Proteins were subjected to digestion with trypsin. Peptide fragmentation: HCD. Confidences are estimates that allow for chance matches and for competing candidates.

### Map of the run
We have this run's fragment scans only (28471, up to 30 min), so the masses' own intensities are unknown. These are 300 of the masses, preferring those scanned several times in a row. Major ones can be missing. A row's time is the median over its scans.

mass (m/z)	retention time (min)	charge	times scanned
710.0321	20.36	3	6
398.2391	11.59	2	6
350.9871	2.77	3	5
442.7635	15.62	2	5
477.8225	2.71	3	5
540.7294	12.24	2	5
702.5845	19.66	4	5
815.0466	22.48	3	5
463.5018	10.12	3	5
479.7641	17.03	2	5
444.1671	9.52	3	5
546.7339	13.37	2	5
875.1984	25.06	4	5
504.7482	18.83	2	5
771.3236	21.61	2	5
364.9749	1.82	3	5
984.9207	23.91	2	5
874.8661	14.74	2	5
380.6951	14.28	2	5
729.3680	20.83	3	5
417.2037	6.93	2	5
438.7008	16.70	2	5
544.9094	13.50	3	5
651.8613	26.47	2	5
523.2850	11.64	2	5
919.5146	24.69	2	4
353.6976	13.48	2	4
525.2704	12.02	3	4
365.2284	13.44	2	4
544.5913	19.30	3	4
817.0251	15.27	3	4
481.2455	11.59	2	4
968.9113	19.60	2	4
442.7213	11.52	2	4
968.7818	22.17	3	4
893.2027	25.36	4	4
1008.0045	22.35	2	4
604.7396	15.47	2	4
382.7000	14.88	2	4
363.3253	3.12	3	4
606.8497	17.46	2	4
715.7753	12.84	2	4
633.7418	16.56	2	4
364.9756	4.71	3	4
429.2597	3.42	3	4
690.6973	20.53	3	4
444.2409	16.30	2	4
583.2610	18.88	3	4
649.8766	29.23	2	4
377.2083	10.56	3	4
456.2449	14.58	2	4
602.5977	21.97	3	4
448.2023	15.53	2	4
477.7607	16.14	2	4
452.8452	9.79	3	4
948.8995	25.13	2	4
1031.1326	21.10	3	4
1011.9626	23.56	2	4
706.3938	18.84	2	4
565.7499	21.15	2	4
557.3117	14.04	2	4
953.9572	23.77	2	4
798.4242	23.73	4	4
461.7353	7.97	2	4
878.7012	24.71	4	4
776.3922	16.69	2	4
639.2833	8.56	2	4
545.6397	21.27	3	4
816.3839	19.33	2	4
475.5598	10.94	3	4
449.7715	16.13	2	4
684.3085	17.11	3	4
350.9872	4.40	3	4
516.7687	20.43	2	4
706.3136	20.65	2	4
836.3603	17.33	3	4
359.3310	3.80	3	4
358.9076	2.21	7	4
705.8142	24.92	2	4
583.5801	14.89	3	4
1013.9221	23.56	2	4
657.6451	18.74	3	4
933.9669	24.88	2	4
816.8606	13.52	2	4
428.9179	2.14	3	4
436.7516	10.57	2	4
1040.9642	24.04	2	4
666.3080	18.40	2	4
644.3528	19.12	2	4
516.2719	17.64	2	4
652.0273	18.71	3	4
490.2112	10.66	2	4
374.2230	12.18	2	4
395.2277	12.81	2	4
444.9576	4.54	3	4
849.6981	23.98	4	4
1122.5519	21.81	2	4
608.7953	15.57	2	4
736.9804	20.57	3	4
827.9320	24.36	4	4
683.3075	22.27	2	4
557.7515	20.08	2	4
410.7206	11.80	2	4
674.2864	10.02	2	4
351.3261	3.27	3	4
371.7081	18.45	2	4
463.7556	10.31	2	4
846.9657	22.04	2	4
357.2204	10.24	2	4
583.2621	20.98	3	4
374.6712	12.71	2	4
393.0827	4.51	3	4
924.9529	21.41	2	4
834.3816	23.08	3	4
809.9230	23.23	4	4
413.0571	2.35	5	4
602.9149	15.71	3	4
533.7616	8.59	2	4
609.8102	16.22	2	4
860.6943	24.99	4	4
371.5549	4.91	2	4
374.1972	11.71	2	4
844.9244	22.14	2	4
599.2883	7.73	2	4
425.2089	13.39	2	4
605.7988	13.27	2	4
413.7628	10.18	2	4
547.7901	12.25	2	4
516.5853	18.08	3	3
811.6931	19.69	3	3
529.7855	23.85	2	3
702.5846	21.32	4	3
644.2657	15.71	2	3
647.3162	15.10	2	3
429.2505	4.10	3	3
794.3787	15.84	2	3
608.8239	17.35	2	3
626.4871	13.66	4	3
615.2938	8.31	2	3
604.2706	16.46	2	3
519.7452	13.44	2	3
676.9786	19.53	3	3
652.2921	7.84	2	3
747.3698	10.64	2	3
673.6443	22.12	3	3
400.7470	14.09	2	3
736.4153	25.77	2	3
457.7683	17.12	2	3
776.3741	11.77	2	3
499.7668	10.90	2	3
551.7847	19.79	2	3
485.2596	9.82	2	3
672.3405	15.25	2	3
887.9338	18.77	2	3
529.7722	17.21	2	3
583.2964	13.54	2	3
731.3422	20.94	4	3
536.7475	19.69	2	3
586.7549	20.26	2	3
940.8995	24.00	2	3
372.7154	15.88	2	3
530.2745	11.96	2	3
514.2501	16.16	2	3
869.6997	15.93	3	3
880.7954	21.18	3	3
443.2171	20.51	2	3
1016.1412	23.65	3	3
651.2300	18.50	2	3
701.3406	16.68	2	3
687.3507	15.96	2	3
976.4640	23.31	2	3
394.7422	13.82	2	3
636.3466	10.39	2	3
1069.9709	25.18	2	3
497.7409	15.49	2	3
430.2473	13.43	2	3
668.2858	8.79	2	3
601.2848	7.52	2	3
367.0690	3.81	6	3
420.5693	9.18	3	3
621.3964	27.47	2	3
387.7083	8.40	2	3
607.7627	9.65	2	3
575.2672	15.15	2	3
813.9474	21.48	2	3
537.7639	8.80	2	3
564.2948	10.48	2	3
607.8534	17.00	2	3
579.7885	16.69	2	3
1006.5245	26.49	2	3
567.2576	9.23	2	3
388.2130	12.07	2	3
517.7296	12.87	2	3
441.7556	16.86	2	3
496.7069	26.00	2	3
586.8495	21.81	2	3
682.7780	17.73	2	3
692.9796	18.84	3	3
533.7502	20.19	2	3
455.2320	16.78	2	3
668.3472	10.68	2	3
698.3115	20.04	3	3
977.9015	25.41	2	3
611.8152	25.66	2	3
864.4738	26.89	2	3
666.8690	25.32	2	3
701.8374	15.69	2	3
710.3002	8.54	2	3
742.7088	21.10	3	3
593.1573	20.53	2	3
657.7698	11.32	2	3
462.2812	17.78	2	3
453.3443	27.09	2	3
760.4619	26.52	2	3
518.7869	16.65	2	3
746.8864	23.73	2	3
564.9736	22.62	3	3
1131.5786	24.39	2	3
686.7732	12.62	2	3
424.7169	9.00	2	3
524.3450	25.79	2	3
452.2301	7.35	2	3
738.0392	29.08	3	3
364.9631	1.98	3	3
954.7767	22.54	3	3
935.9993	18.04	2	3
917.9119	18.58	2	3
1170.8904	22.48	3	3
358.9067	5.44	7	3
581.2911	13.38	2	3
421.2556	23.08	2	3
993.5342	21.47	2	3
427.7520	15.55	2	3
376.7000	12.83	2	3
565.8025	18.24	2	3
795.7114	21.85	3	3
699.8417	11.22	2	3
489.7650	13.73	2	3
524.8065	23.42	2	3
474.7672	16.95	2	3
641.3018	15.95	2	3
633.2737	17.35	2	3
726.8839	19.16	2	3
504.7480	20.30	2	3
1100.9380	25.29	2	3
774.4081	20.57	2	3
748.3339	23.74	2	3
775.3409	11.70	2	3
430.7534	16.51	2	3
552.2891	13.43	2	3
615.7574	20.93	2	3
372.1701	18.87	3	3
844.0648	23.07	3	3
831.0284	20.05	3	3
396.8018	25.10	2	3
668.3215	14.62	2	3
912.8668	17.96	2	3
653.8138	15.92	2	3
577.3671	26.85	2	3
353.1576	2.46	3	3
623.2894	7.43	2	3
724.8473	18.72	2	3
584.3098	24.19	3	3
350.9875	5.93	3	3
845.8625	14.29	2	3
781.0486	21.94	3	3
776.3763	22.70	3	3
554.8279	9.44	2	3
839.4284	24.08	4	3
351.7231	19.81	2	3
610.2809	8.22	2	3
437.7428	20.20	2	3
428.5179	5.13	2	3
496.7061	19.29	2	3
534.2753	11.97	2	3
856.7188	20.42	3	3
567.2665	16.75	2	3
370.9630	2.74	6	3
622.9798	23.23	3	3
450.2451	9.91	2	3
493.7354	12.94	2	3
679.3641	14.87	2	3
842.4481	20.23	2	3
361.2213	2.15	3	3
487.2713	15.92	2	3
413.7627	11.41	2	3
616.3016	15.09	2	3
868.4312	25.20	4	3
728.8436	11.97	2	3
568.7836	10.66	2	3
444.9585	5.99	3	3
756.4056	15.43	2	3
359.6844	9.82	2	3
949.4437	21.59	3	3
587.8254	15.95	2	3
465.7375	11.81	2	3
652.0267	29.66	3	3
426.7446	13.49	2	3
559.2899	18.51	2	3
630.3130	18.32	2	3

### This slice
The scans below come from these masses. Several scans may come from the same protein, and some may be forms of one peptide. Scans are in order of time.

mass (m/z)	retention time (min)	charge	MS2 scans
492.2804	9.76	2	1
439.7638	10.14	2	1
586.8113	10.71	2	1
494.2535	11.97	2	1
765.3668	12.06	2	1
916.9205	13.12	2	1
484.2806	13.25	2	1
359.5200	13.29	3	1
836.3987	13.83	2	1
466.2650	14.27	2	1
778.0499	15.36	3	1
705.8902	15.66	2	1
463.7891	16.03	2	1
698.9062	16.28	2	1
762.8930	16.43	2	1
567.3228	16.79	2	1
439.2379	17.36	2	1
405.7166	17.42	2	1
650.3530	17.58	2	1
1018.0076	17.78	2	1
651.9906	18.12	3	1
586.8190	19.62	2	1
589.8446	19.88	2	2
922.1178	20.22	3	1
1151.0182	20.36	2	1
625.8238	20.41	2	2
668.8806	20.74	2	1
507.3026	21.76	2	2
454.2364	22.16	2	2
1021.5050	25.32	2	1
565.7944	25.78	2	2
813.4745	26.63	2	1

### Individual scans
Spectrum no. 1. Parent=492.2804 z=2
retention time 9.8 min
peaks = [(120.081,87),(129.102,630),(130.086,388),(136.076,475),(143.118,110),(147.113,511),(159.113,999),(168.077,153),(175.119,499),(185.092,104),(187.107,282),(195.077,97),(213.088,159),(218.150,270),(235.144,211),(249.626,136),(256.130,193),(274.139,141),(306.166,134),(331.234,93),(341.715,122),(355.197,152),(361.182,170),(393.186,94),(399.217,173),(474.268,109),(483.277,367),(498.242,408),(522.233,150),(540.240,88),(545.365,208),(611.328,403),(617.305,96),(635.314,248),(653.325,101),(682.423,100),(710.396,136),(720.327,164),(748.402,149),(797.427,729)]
Hits:
1. ETAHTILAK | confident, 99%
Explained peaks: y1 (147.113); y2 (218.150); y3 (331.234); y5 (545.365); y6 (682.423); y6²⁺ (341.715); b5 (540.240); b6 (653.325); y1-H2O (129.102); y1-NH3 (130.086); b2-H2O (213.088); b5-H2O (522.233); b6-H2O (635.314); b7-H2O (748.402); a3 (274.139); precursor-H2O²⁺ (483.277)

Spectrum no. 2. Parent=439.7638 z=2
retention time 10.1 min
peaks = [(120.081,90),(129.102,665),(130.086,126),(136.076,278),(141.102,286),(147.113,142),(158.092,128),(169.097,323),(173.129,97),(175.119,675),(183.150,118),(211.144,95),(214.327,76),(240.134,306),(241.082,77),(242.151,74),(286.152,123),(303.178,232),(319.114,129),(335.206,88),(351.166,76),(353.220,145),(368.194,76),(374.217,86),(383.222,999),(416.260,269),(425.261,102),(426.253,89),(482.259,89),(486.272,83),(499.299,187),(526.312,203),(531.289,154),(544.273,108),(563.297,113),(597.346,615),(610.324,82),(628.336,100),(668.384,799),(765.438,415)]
Hits:
1. IPAATLHR | confident, 99%
Explained peaks: y1 (175.119); y3 (425.261); y4 (526.312); y5 (597.346); y6 (668.384); y7 (765.438); y7²⁺ (383.222); b2 (211.144); b4 (353.220); y1-NH3 (158.092); y7-H2O²⁺ (374.217); b4-H2O (335.206); a2 (183.150); PA-CO internal (141.102); PA internal (169.097); PAA internal (240.134)

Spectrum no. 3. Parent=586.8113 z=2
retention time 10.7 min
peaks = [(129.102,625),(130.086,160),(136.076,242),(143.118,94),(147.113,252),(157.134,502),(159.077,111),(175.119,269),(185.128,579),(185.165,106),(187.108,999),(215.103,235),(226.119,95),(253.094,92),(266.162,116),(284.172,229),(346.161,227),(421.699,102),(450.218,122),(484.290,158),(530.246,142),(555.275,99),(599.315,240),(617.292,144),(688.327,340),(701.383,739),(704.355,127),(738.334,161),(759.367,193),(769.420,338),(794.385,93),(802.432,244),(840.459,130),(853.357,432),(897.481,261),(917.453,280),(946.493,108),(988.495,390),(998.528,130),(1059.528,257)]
Hits:
1. IAADTPGATVEK | confident, 99%
Explained peaks: y1 (147.113); y7 (701.383); y8 (802.432); y9 (917.453); y10 (988.495); y11 (1059.528); b2 (185.128); y1-H2O (129.102); y1-NH3 (130.086); a2 (157.134); PGA internal (226.119); PGATVE internal (555.275)

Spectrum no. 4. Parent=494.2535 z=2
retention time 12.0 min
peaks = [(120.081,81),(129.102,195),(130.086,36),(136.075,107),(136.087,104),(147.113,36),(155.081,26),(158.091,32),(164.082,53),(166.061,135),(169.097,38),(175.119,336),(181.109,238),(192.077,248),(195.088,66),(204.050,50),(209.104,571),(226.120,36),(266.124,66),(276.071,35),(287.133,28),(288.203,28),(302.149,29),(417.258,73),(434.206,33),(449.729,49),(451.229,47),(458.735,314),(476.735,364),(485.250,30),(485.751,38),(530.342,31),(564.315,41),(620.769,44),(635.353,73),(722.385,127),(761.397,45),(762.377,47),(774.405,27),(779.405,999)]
Hits:
1. AHGSALFER | confident, 99%
Explained peaks: y1 (175.119); y3 (451.229); y4 (564.315); y5 (635.353); y6 (722.385); y7 (779.405); y8²⁺ (458.735); b2 (209.104); b3 (266.124); y1-NH3 (158.091); y2-NH3 (287.133); y3-NH3 (434.206); y7-H2O (761.397); y7-NH3 (762.377); y8-H2O²⁺ (449.729); a2 (181.109); precursor-H2O²⁺ (485.250); HG internal (195.088); Imm-F (120.081)

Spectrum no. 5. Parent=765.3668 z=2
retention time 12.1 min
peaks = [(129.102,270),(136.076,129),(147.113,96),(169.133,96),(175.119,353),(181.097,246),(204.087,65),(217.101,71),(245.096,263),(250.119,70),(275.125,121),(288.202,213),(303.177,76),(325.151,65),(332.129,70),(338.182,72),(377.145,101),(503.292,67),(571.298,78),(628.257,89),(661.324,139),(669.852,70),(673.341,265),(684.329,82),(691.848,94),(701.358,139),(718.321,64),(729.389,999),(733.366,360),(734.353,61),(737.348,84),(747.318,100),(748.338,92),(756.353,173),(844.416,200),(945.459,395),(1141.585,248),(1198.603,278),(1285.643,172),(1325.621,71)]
Hits:
1. M[+15.9949]PSGPVTDPETVQR | confident, 99%
Explained peaks: y1 (175.119); y2 (303.177); y4 (503.292); y6 (729.389); y7 (844.416); y8 (945.459); y10 (1141.585); y10²⁺ (571.298); y11 (1198.603); y12 (1285.643); y13²⁺ (691.848); b2 (245.096); b3 (332.129); b2-CH4SO (181.097); b4-CH4SO (325.151); b8-CH4SO (737.348); a2 (217.101); precursor-CH4SO²⁺ (733.366)

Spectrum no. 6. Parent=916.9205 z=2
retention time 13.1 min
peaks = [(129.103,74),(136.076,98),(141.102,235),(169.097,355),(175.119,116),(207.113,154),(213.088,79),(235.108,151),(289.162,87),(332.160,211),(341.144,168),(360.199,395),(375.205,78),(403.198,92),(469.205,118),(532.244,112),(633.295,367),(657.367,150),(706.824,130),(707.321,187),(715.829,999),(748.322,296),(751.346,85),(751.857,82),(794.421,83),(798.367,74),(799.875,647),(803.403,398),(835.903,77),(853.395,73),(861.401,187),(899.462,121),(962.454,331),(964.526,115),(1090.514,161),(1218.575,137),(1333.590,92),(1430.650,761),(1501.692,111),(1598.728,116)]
Hits:
1. YAPAPDQQTLDTGDAGGR | confident, 99%
Explained peaks: y1 (175.119); y3 (289.162); y4 (360.199); y6 (532.244); y7 (633.295); y8 (748.322); y9 (861.401); y10 (962.454); y11 (1090.514); y12 (1218.575); y13 (1333.590); y14 (1430.650); y14²⁺ (715.829); y15 (1501.692); y15²⁺ (751.346); y16 (1598.728); y16²⁺ (799.875); b2 (235.108); b3 (332.160); b4 (403.198); y14-H2O²⁺ (706.824); y14-NH3²⁺ (707.321); a2 (207.113); a4 (375.205); AP-CO internal (141.102); AP internal (169.097); PD internal (213.088); PDQ internal (341.144); PDQQ internal (469.205); Imm-Y (136.076)

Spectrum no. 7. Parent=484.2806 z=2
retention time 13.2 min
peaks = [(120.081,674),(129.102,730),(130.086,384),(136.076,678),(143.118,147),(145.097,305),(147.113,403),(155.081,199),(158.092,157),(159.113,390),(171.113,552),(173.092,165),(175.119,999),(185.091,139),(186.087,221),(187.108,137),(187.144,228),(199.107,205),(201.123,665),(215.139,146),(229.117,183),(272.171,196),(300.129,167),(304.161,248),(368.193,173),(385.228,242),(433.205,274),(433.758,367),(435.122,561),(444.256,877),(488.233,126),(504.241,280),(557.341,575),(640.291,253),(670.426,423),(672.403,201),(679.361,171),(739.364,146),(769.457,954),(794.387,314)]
Hits:
1. TPPGVIVER | confident, 99%
Explained peaks: y1 (175.119); y2 (304.161); y6 (672.403); y7 (769.457); y7²⁺ (385.228); y8²⁺ (433.758); b2 (199.107); y1-NH3 (158.092); a2 (171.113)

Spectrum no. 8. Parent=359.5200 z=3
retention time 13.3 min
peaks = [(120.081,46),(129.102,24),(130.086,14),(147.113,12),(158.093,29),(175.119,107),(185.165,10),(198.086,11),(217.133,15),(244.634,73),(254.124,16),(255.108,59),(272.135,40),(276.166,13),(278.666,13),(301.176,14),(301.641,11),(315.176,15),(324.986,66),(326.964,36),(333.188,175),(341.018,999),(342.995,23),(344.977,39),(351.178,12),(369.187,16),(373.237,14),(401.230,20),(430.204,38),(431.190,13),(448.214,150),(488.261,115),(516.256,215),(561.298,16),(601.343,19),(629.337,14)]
Hits:
1. DRPFLDGTR | confident, 99%
Explained peaks: y1 (175.119); y2 (276.166); y3 (333.188); y4 (448.214); y5 (561.298); b2 (272.135); b3 (369.187); b4 (516.256); b5 (629.337); b5²⁺ (315.176); y1-NH3 (158.093); y4-H2O (430.204); y4-NH3 (431.190); b2-H2O (254.124); b2-NH3 (255.108); b3-H2O (351.178); a4 (488.261); a5 (601.343); RPF internal (401.230); Imm-F (120.081)

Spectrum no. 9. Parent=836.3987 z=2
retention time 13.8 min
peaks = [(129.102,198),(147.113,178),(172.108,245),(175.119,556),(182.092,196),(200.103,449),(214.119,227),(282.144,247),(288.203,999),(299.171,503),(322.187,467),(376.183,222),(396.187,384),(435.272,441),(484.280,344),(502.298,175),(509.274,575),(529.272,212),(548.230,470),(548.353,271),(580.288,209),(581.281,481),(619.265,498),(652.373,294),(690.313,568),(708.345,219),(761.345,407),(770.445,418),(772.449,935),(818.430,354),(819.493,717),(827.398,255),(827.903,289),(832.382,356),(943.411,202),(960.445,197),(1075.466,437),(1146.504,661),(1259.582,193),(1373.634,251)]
Hits:
1. QAVNLADQAAAAGDNDK | confident, 99%
Explained peaks: y1 (147.113); y3 (376.183); y5 (548.230); y6 (619.265); y7 (690.313); y8 (761.345); y9 (832.382); y10 (960.445); y11 (1075.466); y12 (1146.504); y13 (1259.582); y14 (1373.634); b2 (200.103); b3 (299.171); y1-H2O (129.102); y10-NH3 (943.411); b2-H2O (182.092); b3-NH3 (282.144); b4-NH3 (396.187); b5-NH3 (509.274); a2 (172.108); precursor-H2O²⁺ (827.398); VN internal (214.119); precursor-H2O²⁺+i (827.903)

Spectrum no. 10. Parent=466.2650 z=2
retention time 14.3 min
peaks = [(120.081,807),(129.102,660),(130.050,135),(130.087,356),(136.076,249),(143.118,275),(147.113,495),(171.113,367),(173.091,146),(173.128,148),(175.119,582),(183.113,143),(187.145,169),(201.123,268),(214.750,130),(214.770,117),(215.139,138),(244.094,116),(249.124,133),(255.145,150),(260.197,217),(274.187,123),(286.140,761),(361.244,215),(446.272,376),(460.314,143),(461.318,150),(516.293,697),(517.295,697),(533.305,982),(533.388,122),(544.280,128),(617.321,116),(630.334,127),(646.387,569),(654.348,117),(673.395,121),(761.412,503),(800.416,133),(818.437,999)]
Hits:
1. LGDLSTAVR | confident, 99%
Explained peaks: y1 (175.119); y2 (274.187); y4 (446.272); y5 (533.305); y6 (646.387); y7 (761.412); y8 (818.437); b2 (171.113); b3 (286.140); a2 (143.118); TA internal (173.091); LS-CO internal (173.128); LS-H2O internal (183.113); LS internal (201.123)

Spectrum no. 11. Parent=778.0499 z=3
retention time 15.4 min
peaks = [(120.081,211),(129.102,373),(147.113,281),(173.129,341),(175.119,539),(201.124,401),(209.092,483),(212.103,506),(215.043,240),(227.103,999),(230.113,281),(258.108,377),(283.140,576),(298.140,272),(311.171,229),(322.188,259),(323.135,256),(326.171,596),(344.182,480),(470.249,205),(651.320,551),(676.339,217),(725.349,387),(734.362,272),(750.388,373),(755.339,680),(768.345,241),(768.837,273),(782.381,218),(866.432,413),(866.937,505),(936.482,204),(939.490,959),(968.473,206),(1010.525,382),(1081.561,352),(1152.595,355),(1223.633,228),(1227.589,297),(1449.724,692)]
Hits:
1. [+42.0106]-TTVQEPNAPEAAAAPDIHTTAGK | probable, 90%
Explained peaks: y1 (147.113); y9 (939.490); y9²⁺ (470.249); y10 (1010.525); y11 (1081.561); y12 (1152.595); y13 (1223.633); y15 (1449.724); y18²⁺ (866.432); b3 (344.182); y1-H2O (129.102); b2-H2O (227.103); b3-H2O (326.171); TAG-H2O internal (212.103); TAG internal (230.113); PNA internal (283.140); APE internal (298.140); AAAP internal (311.171); y18²⁺+i (866.937)

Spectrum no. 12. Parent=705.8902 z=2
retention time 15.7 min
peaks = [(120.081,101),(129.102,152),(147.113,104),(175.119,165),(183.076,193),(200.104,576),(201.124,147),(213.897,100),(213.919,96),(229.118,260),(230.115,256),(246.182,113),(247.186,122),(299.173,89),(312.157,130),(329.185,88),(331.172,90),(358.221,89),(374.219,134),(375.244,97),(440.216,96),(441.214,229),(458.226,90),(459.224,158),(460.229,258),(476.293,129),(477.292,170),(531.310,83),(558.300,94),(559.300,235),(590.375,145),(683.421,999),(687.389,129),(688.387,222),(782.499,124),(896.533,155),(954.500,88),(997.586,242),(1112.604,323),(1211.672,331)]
Hits:
1. AQVDTNVPIVAQR | confident, 99%
Explained peaks: y1 (175.119); y3 (374.219); y6 (683.421); y7 (782.499); y8 (896.533); y9 (997.586); y10 (1112.604); y11 (1211.672); b2 (200.104); b3 (299.173); b2-NH3 (183.076)

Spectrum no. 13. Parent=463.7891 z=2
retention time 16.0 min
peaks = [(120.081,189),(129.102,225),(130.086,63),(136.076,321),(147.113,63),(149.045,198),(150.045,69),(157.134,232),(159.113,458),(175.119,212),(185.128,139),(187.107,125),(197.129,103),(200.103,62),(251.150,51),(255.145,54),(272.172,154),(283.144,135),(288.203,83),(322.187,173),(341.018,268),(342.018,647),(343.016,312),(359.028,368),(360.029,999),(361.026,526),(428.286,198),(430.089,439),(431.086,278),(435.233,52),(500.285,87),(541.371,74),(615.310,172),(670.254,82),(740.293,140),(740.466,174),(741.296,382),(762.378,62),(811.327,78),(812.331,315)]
Hits:
1. SVAQLPLAK | likely, 80%
Explained peaks: y1 (147.113); y4 (428.286); y5 (541.371); y7 (740.466); b2 (187.107); y1-H2O (129.102); y1-NH3 (130.086); a2 (159.113)

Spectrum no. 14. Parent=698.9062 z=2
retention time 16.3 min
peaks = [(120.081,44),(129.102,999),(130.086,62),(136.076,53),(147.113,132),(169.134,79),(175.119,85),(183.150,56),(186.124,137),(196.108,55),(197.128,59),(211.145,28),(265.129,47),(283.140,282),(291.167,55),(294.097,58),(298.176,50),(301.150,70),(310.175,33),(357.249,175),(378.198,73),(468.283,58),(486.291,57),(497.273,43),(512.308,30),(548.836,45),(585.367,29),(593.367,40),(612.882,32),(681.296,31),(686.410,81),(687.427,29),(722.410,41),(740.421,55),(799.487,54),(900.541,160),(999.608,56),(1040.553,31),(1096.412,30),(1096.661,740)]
Hits:
1. DGKPVTITVEPIK | confident, 99%
Explained peaks: y1 (147.113); y3 (357.249); y4 (486.291); y5 (585.367); y6 (686.410); y7 (799.487); y8 (900.541); y9 (999.608); y10 (1096.661); y10²⁺ (548.836); y11²⁺ (612.882); b3 (301.150); b5 (497.273); b10 (1040.553); y1-H2O (129.102); y1-NH3 (130.086); y4-H2O (468.283); b3-H2O (283.140); PV-CO internal (169.134); PI-CO internal (183.150); GK internal (186.124); PV internal (197.128); PI internal (211.145); PVT internal (298.176); PVTIT internal (512.308)

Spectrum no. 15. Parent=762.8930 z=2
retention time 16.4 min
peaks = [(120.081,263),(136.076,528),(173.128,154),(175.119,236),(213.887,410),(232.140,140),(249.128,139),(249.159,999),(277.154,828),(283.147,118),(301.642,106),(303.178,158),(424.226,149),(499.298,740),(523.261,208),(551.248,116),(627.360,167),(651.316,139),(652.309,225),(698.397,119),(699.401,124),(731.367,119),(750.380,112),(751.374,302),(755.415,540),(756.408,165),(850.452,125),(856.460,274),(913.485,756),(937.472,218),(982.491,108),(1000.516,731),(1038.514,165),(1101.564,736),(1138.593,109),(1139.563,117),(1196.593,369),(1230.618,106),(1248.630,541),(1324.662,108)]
Hits:
1. IYFTSGTGAQPVAGR | confident, 99%
Explained peaks: y1 (175.119); y2 (232.140); y3 (303.178); y5 (499.298); y6 (627.360); y7 (698.397); y8 (755.415); y9 (856.460); y10 (913.485); y11 (1000.516); y12 (1101.564); y13 (1248.630); b2 (277.154); b3 (424.226); y13-H2O (1230.618); b6-H2O (651.316); a2 (249.159); Imm-F (120.081); Imm-Y (136.076)

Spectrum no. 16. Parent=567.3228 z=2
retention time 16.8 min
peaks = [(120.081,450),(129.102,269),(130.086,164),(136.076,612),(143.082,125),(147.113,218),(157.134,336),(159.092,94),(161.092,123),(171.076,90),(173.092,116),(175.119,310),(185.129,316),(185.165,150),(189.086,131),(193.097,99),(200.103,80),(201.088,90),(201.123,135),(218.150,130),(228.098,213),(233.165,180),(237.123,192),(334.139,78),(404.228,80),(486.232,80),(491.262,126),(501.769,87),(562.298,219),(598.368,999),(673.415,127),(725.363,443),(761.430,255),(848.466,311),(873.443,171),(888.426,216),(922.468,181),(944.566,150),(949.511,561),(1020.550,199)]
Hits:
1. IATSYPNLVR | confident, 99%
Explained peaks: y1 (175.119); y5 (598.368); y6 (761.430); y7 (848.466); y8 (949.511); y9 (1020.550); b2 (185.129); y9-H2O²⁺ (501.769); a2 (157.134); TS-CO internal (161.092); TS-H2O internal (171.076); AT internal (173.092); TS internal (189.086); Imm-Y (136.076)

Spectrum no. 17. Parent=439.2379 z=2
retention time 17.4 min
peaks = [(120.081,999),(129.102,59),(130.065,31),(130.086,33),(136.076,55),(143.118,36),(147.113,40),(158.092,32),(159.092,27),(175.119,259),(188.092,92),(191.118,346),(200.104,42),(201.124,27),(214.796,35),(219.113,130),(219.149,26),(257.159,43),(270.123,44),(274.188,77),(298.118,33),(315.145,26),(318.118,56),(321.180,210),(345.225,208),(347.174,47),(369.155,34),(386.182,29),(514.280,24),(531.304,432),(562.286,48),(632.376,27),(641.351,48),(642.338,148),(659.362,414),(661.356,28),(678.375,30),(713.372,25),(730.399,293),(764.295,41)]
Hits:
1. FAQWAVR | confident, 99%
Explained peaks: y1 (175.119); y2 (274.188); y3 (345.225); y4 (531.304); y5 (659.362); y6 (730.399); b2 (219.113); b3 (347.174); y1-NH3 (158.092); y2-NH3 (257.159); y4-NH3 (514.280); y5-NH3 (642.338); y6-NH3 (713.372); a2 (191.118); AQ internal (200.104); QW internal (315.145); AQW internal (386.182); Imm-F (120.081); Imm-W (159.092)

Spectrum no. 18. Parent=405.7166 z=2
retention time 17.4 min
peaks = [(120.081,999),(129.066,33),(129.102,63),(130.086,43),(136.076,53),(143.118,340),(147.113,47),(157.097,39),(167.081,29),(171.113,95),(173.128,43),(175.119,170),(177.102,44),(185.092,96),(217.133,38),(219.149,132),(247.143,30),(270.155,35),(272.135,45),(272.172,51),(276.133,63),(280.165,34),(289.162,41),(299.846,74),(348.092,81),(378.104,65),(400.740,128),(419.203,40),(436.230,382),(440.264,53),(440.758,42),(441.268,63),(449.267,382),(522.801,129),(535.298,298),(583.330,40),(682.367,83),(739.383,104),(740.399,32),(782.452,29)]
Hits:
1. AGFVFNR | confident, 99%
Explained peaks: y1 (175.119); y2 (289.162); y3 (436.230); y4 (535.298); y5 (682.367); y6 (739.383); b2 (129.066); b3 (276.133); y2-NH3 (272.135); y3-NH3 (419.203); FV-CO internal (219.149); FV internal (247.143); Imm-F (120.081)

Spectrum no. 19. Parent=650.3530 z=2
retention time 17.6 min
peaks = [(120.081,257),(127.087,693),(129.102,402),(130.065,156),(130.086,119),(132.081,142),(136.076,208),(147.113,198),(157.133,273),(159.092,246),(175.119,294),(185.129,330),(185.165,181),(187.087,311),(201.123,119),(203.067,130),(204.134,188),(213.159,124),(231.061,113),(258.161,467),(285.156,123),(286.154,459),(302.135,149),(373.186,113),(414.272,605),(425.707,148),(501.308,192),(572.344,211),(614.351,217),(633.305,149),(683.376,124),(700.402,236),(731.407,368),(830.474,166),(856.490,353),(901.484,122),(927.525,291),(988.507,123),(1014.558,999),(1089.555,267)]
Hits:
1. VWSAGVQASPLGK | confident, 99%
Explained peaks: y1 (147.113); y2 (204.134); y4 (414.272); y5 (501.308); y6 (572.344); y7 (700.402); y9 (856.490); y10 (927.525); y11 (1014.558); b2 (286.154); b3 (373.186); y1-H2O (129.102); y1-NH3 (130.086); y7-NH3 (683.376); a2 (258.161); GVQ internal (285.156); Imm-W (159.092)

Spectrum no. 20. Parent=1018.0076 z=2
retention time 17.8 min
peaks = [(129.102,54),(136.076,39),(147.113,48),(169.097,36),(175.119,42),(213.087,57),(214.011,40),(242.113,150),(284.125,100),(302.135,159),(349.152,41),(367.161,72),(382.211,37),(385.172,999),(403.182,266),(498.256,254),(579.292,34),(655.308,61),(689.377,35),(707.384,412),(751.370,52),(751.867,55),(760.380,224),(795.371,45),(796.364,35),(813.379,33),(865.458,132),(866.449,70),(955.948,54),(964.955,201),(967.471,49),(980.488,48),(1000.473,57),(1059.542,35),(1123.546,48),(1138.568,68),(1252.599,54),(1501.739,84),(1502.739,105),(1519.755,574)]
Hits:
1. [+42.0106]-TSATIPGLNGTDGTPPTQHK | probable, 90%
Explained peaks: y1 (147.113); y6 (707.384); y8 (865.458); y9 (980.488); y11 (1138.568); y12 (1252.599); y15 (1519.755); y15²⁺ (760.380); b3 (302.135); b4 (403.182); y1-H2O (129.102); y6-H2O (689.377); y15-H2O (1501.739); y15-NH3 (1502.739); y15-H2O²⁺ (751.370); y15-NH3²⁺ (751.867); b2-H2O (213.087); b3-H2O (284.125); b4-H2O (385.172); b5-H2O (498.256); PGLN internal (382.211)

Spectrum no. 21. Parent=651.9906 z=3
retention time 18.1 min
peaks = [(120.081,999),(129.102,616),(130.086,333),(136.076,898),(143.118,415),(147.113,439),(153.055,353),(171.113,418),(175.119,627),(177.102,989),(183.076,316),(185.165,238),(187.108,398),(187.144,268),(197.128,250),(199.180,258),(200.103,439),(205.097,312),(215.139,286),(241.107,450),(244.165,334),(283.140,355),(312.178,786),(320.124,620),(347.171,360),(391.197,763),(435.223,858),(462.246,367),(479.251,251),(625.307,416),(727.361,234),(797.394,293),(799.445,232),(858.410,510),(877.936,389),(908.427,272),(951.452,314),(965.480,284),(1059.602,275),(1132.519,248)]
Hits:
1. AQPGQVAAVSHGC[+58.0055]PSALFR | possible, 60%
Explained peaks: y1 (175.119); y8 (908.427); y10 (1132.519); y17²⁺ (877.936); b2 (200.103); b2-NH3 (183.076); Imm-F (120.081)

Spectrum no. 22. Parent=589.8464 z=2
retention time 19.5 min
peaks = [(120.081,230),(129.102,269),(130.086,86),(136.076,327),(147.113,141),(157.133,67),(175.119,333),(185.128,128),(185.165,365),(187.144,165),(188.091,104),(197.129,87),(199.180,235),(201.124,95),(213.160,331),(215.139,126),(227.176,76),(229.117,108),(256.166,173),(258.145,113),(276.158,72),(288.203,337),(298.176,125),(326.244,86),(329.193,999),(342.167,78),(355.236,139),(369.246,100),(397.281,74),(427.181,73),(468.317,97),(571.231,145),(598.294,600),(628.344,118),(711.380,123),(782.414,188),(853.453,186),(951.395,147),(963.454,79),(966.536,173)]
Hits:
1. VILAALPGDPGR | confident, 99%
Explained peaks: y1 (175.119); y3 (329.193); y6 (598.294); y7 (711.380); y8 (782.414); y9 (853.453); y10 (966.536); b2 (213.160); b3 (326.244); b4 (397.281); b5 (468.317); a2 (185.165); LA-CO internal (157.133); LA internal (185.128); IL-CO internal (199.180); IL internal (227.176); LAA internal (256.166); ILAA internal (369.246)

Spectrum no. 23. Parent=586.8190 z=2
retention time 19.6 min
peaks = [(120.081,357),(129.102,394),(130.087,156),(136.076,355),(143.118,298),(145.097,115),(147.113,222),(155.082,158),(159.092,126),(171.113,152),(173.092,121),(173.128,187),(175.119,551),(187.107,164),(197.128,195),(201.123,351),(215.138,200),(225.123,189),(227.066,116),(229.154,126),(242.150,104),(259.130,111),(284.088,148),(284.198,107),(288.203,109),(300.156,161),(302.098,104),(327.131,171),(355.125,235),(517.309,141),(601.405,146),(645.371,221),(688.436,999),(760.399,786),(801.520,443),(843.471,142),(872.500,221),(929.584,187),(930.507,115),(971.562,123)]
Hits:
1. ELGIPYEPVR | probable, 90%
Explained peaks: y1 (175.119); y6 (760.399); y8 (930.507); b3 (300.156); b2-H2O (225.123); a2 (215.138); LGI internal (284.198); Imm-Y (136.076)

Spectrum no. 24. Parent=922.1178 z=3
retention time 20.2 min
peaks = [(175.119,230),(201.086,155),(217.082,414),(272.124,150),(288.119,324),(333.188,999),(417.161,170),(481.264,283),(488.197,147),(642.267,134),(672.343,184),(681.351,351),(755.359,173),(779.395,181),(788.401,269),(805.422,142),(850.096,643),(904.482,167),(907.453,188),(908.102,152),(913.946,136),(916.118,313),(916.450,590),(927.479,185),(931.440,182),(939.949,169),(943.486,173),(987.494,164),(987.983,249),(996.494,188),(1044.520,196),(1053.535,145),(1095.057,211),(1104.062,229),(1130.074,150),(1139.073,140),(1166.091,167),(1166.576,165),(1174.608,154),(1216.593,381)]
Hits:
1. TDAEAATLITSDVDERDRPFLDGTR | confident, 99%
Explained peaks: y1 (175.119); y3 (333.188); y7 (805.422); y8²⁺ (481.264); y11²⁺ (681.351); y13²⁺ (788.401); y16²⁺ (939.949); y17²⁺ (996.494); y20²⁺ (1139.073); y21²⁺ (1174.608); y23³⁺ (850.096); b2 (217.082); b3 (288.119); b4 (417.161); b5 (488.197); b10 (987.494); b22²⁺ (1216.593); y11-H2O²⁺ (672.343); y13-H2O²⁺ (779.395); y16-NH3²⁺ (931.440); y17-NH3²⁺ (987.983); y18-NH3²⁺ (1044.520); y19-NH3²⁺ (1095.057); y20-H2O²⁺ (1130.074); y21-NH3²⁺ (1166.091); b7-H2O (642.267); b8-H2O (755.359); precursor-H2O³⁺ (916.118); precursor-NH3³⁺ (916.450); AE internal (201.086); AEA internal (272.124)

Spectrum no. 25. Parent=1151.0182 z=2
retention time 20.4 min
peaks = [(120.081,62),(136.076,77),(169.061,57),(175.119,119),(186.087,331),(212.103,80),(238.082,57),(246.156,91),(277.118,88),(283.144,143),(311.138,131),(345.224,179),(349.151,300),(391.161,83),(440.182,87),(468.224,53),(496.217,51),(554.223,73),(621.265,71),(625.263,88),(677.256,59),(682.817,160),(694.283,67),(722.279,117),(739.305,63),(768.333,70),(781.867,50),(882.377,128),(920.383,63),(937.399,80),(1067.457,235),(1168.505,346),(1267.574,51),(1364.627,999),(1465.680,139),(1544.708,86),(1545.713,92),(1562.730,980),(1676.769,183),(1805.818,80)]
Hits:
1. GQYFENPTPVTGQNFC[+58.0055]DVAR | probable, 90%
Explained peaks: y1 (175.119); y2 (246.156); y3 (345.224); y5 (621.265); y6 (768.333); y7 (882.377); y9 (1067.457); y10 (1168.505); y11 (1267.574); y12 (1364.627); y12²⁺ (682.817); y13 (1465.680); y14 (1562.730); y14²⁺ (781.867); y15 (1676.769); y16 (1805.818); b2 (186.087); b3 (349.151); b4 (496.217); b5 (625.263); b6 (739.305); b8 (937.399); y14-H2O (1544.708); y14-NH3 (1545.713); b2-NH3 (169.061); b6-NH3 (722.279); b8-NH3 (920.383); a4 (468.224); NP internal (212.103); FE internal (277.118); YF-CO internal (283.144); YF internal (311.138); FEN internal (391.161); YFE internal (440.182); YFEN internal (554.223); Imm-F (120.081); Imm-Y (136.076)

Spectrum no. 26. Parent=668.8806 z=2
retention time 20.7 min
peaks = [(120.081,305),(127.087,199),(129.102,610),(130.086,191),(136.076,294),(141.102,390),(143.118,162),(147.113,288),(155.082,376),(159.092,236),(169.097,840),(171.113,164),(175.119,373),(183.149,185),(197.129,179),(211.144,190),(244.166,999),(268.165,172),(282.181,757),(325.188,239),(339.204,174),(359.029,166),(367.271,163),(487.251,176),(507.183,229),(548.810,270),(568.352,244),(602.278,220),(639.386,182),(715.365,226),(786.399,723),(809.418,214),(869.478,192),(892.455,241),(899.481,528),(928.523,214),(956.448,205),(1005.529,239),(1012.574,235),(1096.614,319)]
Hits:
1. GVPALIAIDQDPK | confident, 99%
Explained peaks: y1 (147.113); y2 (244.166); y4 (487.251); y5 (602.278); y6 (715.365); y7 (786.399); y8 (899.481); y9 (1012.574); b4 (325.188); y1-NH3 (130.086); a2 (129.102); VPA internal (268.165); PAL internal (282.181)

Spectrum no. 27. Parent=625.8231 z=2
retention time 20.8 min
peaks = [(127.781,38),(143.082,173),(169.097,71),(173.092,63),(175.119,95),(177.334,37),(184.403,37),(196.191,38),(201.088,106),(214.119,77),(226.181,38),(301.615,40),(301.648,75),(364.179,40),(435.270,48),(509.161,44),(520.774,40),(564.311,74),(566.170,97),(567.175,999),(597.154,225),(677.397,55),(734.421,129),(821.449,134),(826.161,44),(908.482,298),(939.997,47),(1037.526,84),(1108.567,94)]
Hits:
1. AAAESSGLELFR | confident, 99%
Explained peaks: y1 (175.119); y3 (435.270); y4 (564.311); y5 (677.397); y6 (734.421); y7 (821.449); y8 (908.482); y9 (1037.526); y10 (1108.567); b2 (143.082); b3 (214.119)

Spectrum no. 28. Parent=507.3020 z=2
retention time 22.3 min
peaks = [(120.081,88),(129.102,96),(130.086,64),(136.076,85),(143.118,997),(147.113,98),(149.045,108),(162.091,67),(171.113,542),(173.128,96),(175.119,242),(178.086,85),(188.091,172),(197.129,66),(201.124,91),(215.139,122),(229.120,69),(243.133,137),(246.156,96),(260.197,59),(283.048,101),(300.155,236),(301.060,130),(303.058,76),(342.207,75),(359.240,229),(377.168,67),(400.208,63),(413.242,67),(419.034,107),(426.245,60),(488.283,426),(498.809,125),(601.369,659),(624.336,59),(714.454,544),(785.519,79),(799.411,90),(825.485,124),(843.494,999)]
Hits:
1. AVELLELAR | confident, 99%
Explained peaks: y1 (175.119); y2 (246.156); y3 (359.240); y4 (488.283); y5 (601.369); y6 (714.454); y7 (843.494); b2 (171.113); b3 (300.155); b4 (413.242); y7-H2O (825.485); a2 (143.118); VE-CO internal (201.124); EL-CO internal (215.139); VE internal (229.120); EL internal (243.133)

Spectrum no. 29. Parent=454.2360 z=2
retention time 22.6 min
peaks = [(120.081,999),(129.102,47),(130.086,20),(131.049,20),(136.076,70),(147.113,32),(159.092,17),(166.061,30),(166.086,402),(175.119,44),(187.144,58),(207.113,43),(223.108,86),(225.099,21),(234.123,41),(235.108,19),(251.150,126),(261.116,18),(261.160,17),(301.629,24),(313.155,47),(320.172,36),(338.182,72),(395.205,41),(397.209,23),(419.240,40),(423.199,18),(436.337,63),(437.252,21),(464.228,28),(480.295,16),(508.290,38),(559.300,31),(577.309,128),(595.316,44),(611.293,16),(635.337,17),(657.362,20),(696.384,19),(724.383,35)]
Hits:
1. IHSVASFF | confident, 99%
Explained peaks: y1 (166.086); y2 (313.155); b2 (251.150); b3 (338.182); b4 (437.252); b5 (508.290); b6 (595.316); b3-H2O (320.172); b4-H2O (419.240); b6-H2O (577.309); b7-H2O (724.383); a5 (480.295); SF-CO internal (207.113); HS internal (225.099); SF internal (235.108); HSVA internal (395.205); Imm-F (120.081)

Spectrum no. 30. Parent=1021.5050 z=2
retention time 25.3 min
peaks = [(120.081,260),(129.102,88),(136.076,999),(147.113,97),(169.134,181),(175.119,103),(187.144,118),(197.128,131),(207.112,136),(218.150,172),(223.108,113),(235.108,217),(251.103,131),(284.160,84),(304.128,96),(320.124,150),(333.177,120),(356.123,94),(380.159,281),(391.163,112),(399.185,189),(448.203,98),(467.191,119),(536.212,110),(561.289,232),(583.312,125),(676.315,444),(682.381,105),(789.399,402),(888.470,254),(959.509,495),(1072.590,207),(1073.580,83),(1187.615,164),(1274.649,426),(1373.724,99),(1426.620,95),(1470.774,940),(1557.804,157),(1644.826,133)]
Hits:
1. FSYSSPVSDIAVIDLDDAK | confident, 99%
Explained peaks: y1 (147.113); y2 (218.150); y3 (333.177); y4 (448.203); y5 (561.289); y6 (676.315); y7 (789.399); y8 (888.470); y9 (959.509); y10 (1072.590); y11 (1187.615); y12 (1274.649); y13 (1373.724); y14 (1470.774); y15 (1557.804); y16 (1644.826); b2 (235.108); y1-H2O (129.102); b3-H2O (380.159); b4-H2O (467.191); a2 (207.112); PV-CO internal (169.134); PV internal (197.128); SY-CO internal (223.108); SY internal (251.103); SPV internal (284.160); PVSD internal (399.185); PVSDIA internal (583.312); Imm-F (120.081); Imm-Y (136.076)

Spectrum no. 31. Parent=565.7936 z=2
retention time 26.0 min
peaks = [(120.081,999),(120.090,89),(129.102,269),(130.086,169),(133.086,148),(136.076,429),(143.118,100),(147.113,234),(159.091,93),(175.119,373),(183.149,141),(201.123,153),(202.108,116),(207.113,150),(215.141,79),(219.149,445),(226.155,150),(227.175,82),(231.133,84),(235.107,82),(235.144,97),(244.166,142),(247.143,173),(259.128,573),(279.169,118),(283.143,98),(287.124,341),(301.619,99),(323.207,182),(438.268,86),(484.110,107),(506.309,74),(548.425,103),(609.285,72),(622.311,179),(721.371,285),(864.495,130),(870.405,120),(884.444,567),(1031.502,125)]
Hits:
1. VFYVNWFR | confident, 99%
Explained peaks: y1 (175.119); y4 (622.311); y5 (721.371); y6 (884.444); y7 (1031.502); b2 (247.143); a2 (219.149); Imm-F (120.081); Imm-Y (136.076); Imm-W (159.091)

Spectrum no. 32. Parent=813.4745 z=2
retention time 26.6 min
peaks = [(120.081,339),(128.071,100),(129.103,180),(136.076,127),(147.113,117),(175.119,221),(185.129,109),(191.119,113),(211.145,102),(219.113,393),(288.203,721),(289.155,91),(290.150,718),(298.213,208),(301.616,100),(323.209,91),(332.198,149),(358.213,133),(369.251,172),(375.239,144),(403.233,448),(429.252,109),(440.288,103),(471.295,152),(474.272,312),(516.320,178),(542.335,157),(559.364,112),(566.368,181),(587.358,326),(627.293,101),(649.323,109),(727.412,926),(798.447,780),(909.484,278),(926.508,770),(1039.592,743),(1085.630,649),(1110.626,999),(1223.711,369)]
Hits:
1. AFALLALQAPVAGDLR | confident, 99%
Explained peaks: y1 (175.119); y2 (288.203); y7 (727.412); y8 (798.447); y9 (926.508); y10 (1039.592); y11 (1110.626); b2 (219.113); b3 (290.150); b4 (403.233); b5 (516.320); b6 (587.358); b13 (1223.711); y9-NH3 (909.484); a2 (191.119); a4 (375.239); a6 (559.364); AL internal (185.129); ALL internal (298.213); FAL internal (332.198); ALLA internal (369.251); Imm-F (120.081)

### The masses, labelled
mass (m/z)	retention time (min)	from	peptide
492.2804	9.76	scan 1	ETAHTILAK
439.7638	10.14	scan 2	IPAATLHR
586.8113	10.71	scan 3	IAADTPGATVEK
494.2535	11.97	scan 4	AHGSALFER
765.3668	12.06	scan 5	M[+15.9949]PSGPVTDPETVQR
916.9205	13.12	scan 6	YAPAPDQQTLDTGDAGGR
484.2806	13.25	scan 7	TPPGVIVER
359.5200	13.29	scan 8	DRPFLDGTR
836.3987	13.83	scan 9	QAVNLADQAAAAGDNDK
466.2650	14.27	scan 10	LGDLSTAVR
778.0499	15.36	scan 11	[+42.0106]-TTVQEPNAPEAAAAPDIHTTAGK
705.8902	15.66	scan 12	AQVDTNVPIVAQR
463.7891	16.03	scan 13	SVAQLPLAK (uncertain)
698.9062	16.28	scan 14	DGKPVTITVEPIK
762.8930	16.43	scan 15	IYFTSGTGAQPVAGR
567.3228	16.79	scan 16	IATSYPNLVR
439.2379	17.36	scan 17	FAQWAVR
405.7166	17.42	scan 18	AGFVFNR
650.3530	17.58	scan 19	VWSAGVQASPLGK
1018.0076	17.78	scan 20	[+42.0106]-TSATIPGLNGTDGTPPTQHK
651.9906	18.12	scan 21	AQPGQVAAVSHGC[+58.0055]PSALFR (uncertain)
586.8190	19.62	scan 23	ELGIPYEPVR
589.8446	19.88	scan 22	VILAALPGDPGR
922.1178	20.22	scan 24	TDAEAATLITSDVDERDRPFLDGTR
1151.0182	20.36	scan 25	GQYFENPTPVTGQNFC[+58.0055]DVAR
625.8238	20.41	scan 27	AAAESSGLELFR
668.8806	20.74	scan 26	GVPALIAIDQDPK
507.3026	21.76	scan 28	AVELLELAR
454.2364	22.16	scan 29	IHSVASFF
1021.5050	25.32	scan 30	FSYSSPVSDIAVIDLDDAK
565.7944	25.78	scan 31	VFYVNWFR
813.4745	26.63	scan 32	AFALLALQAPVAGDLR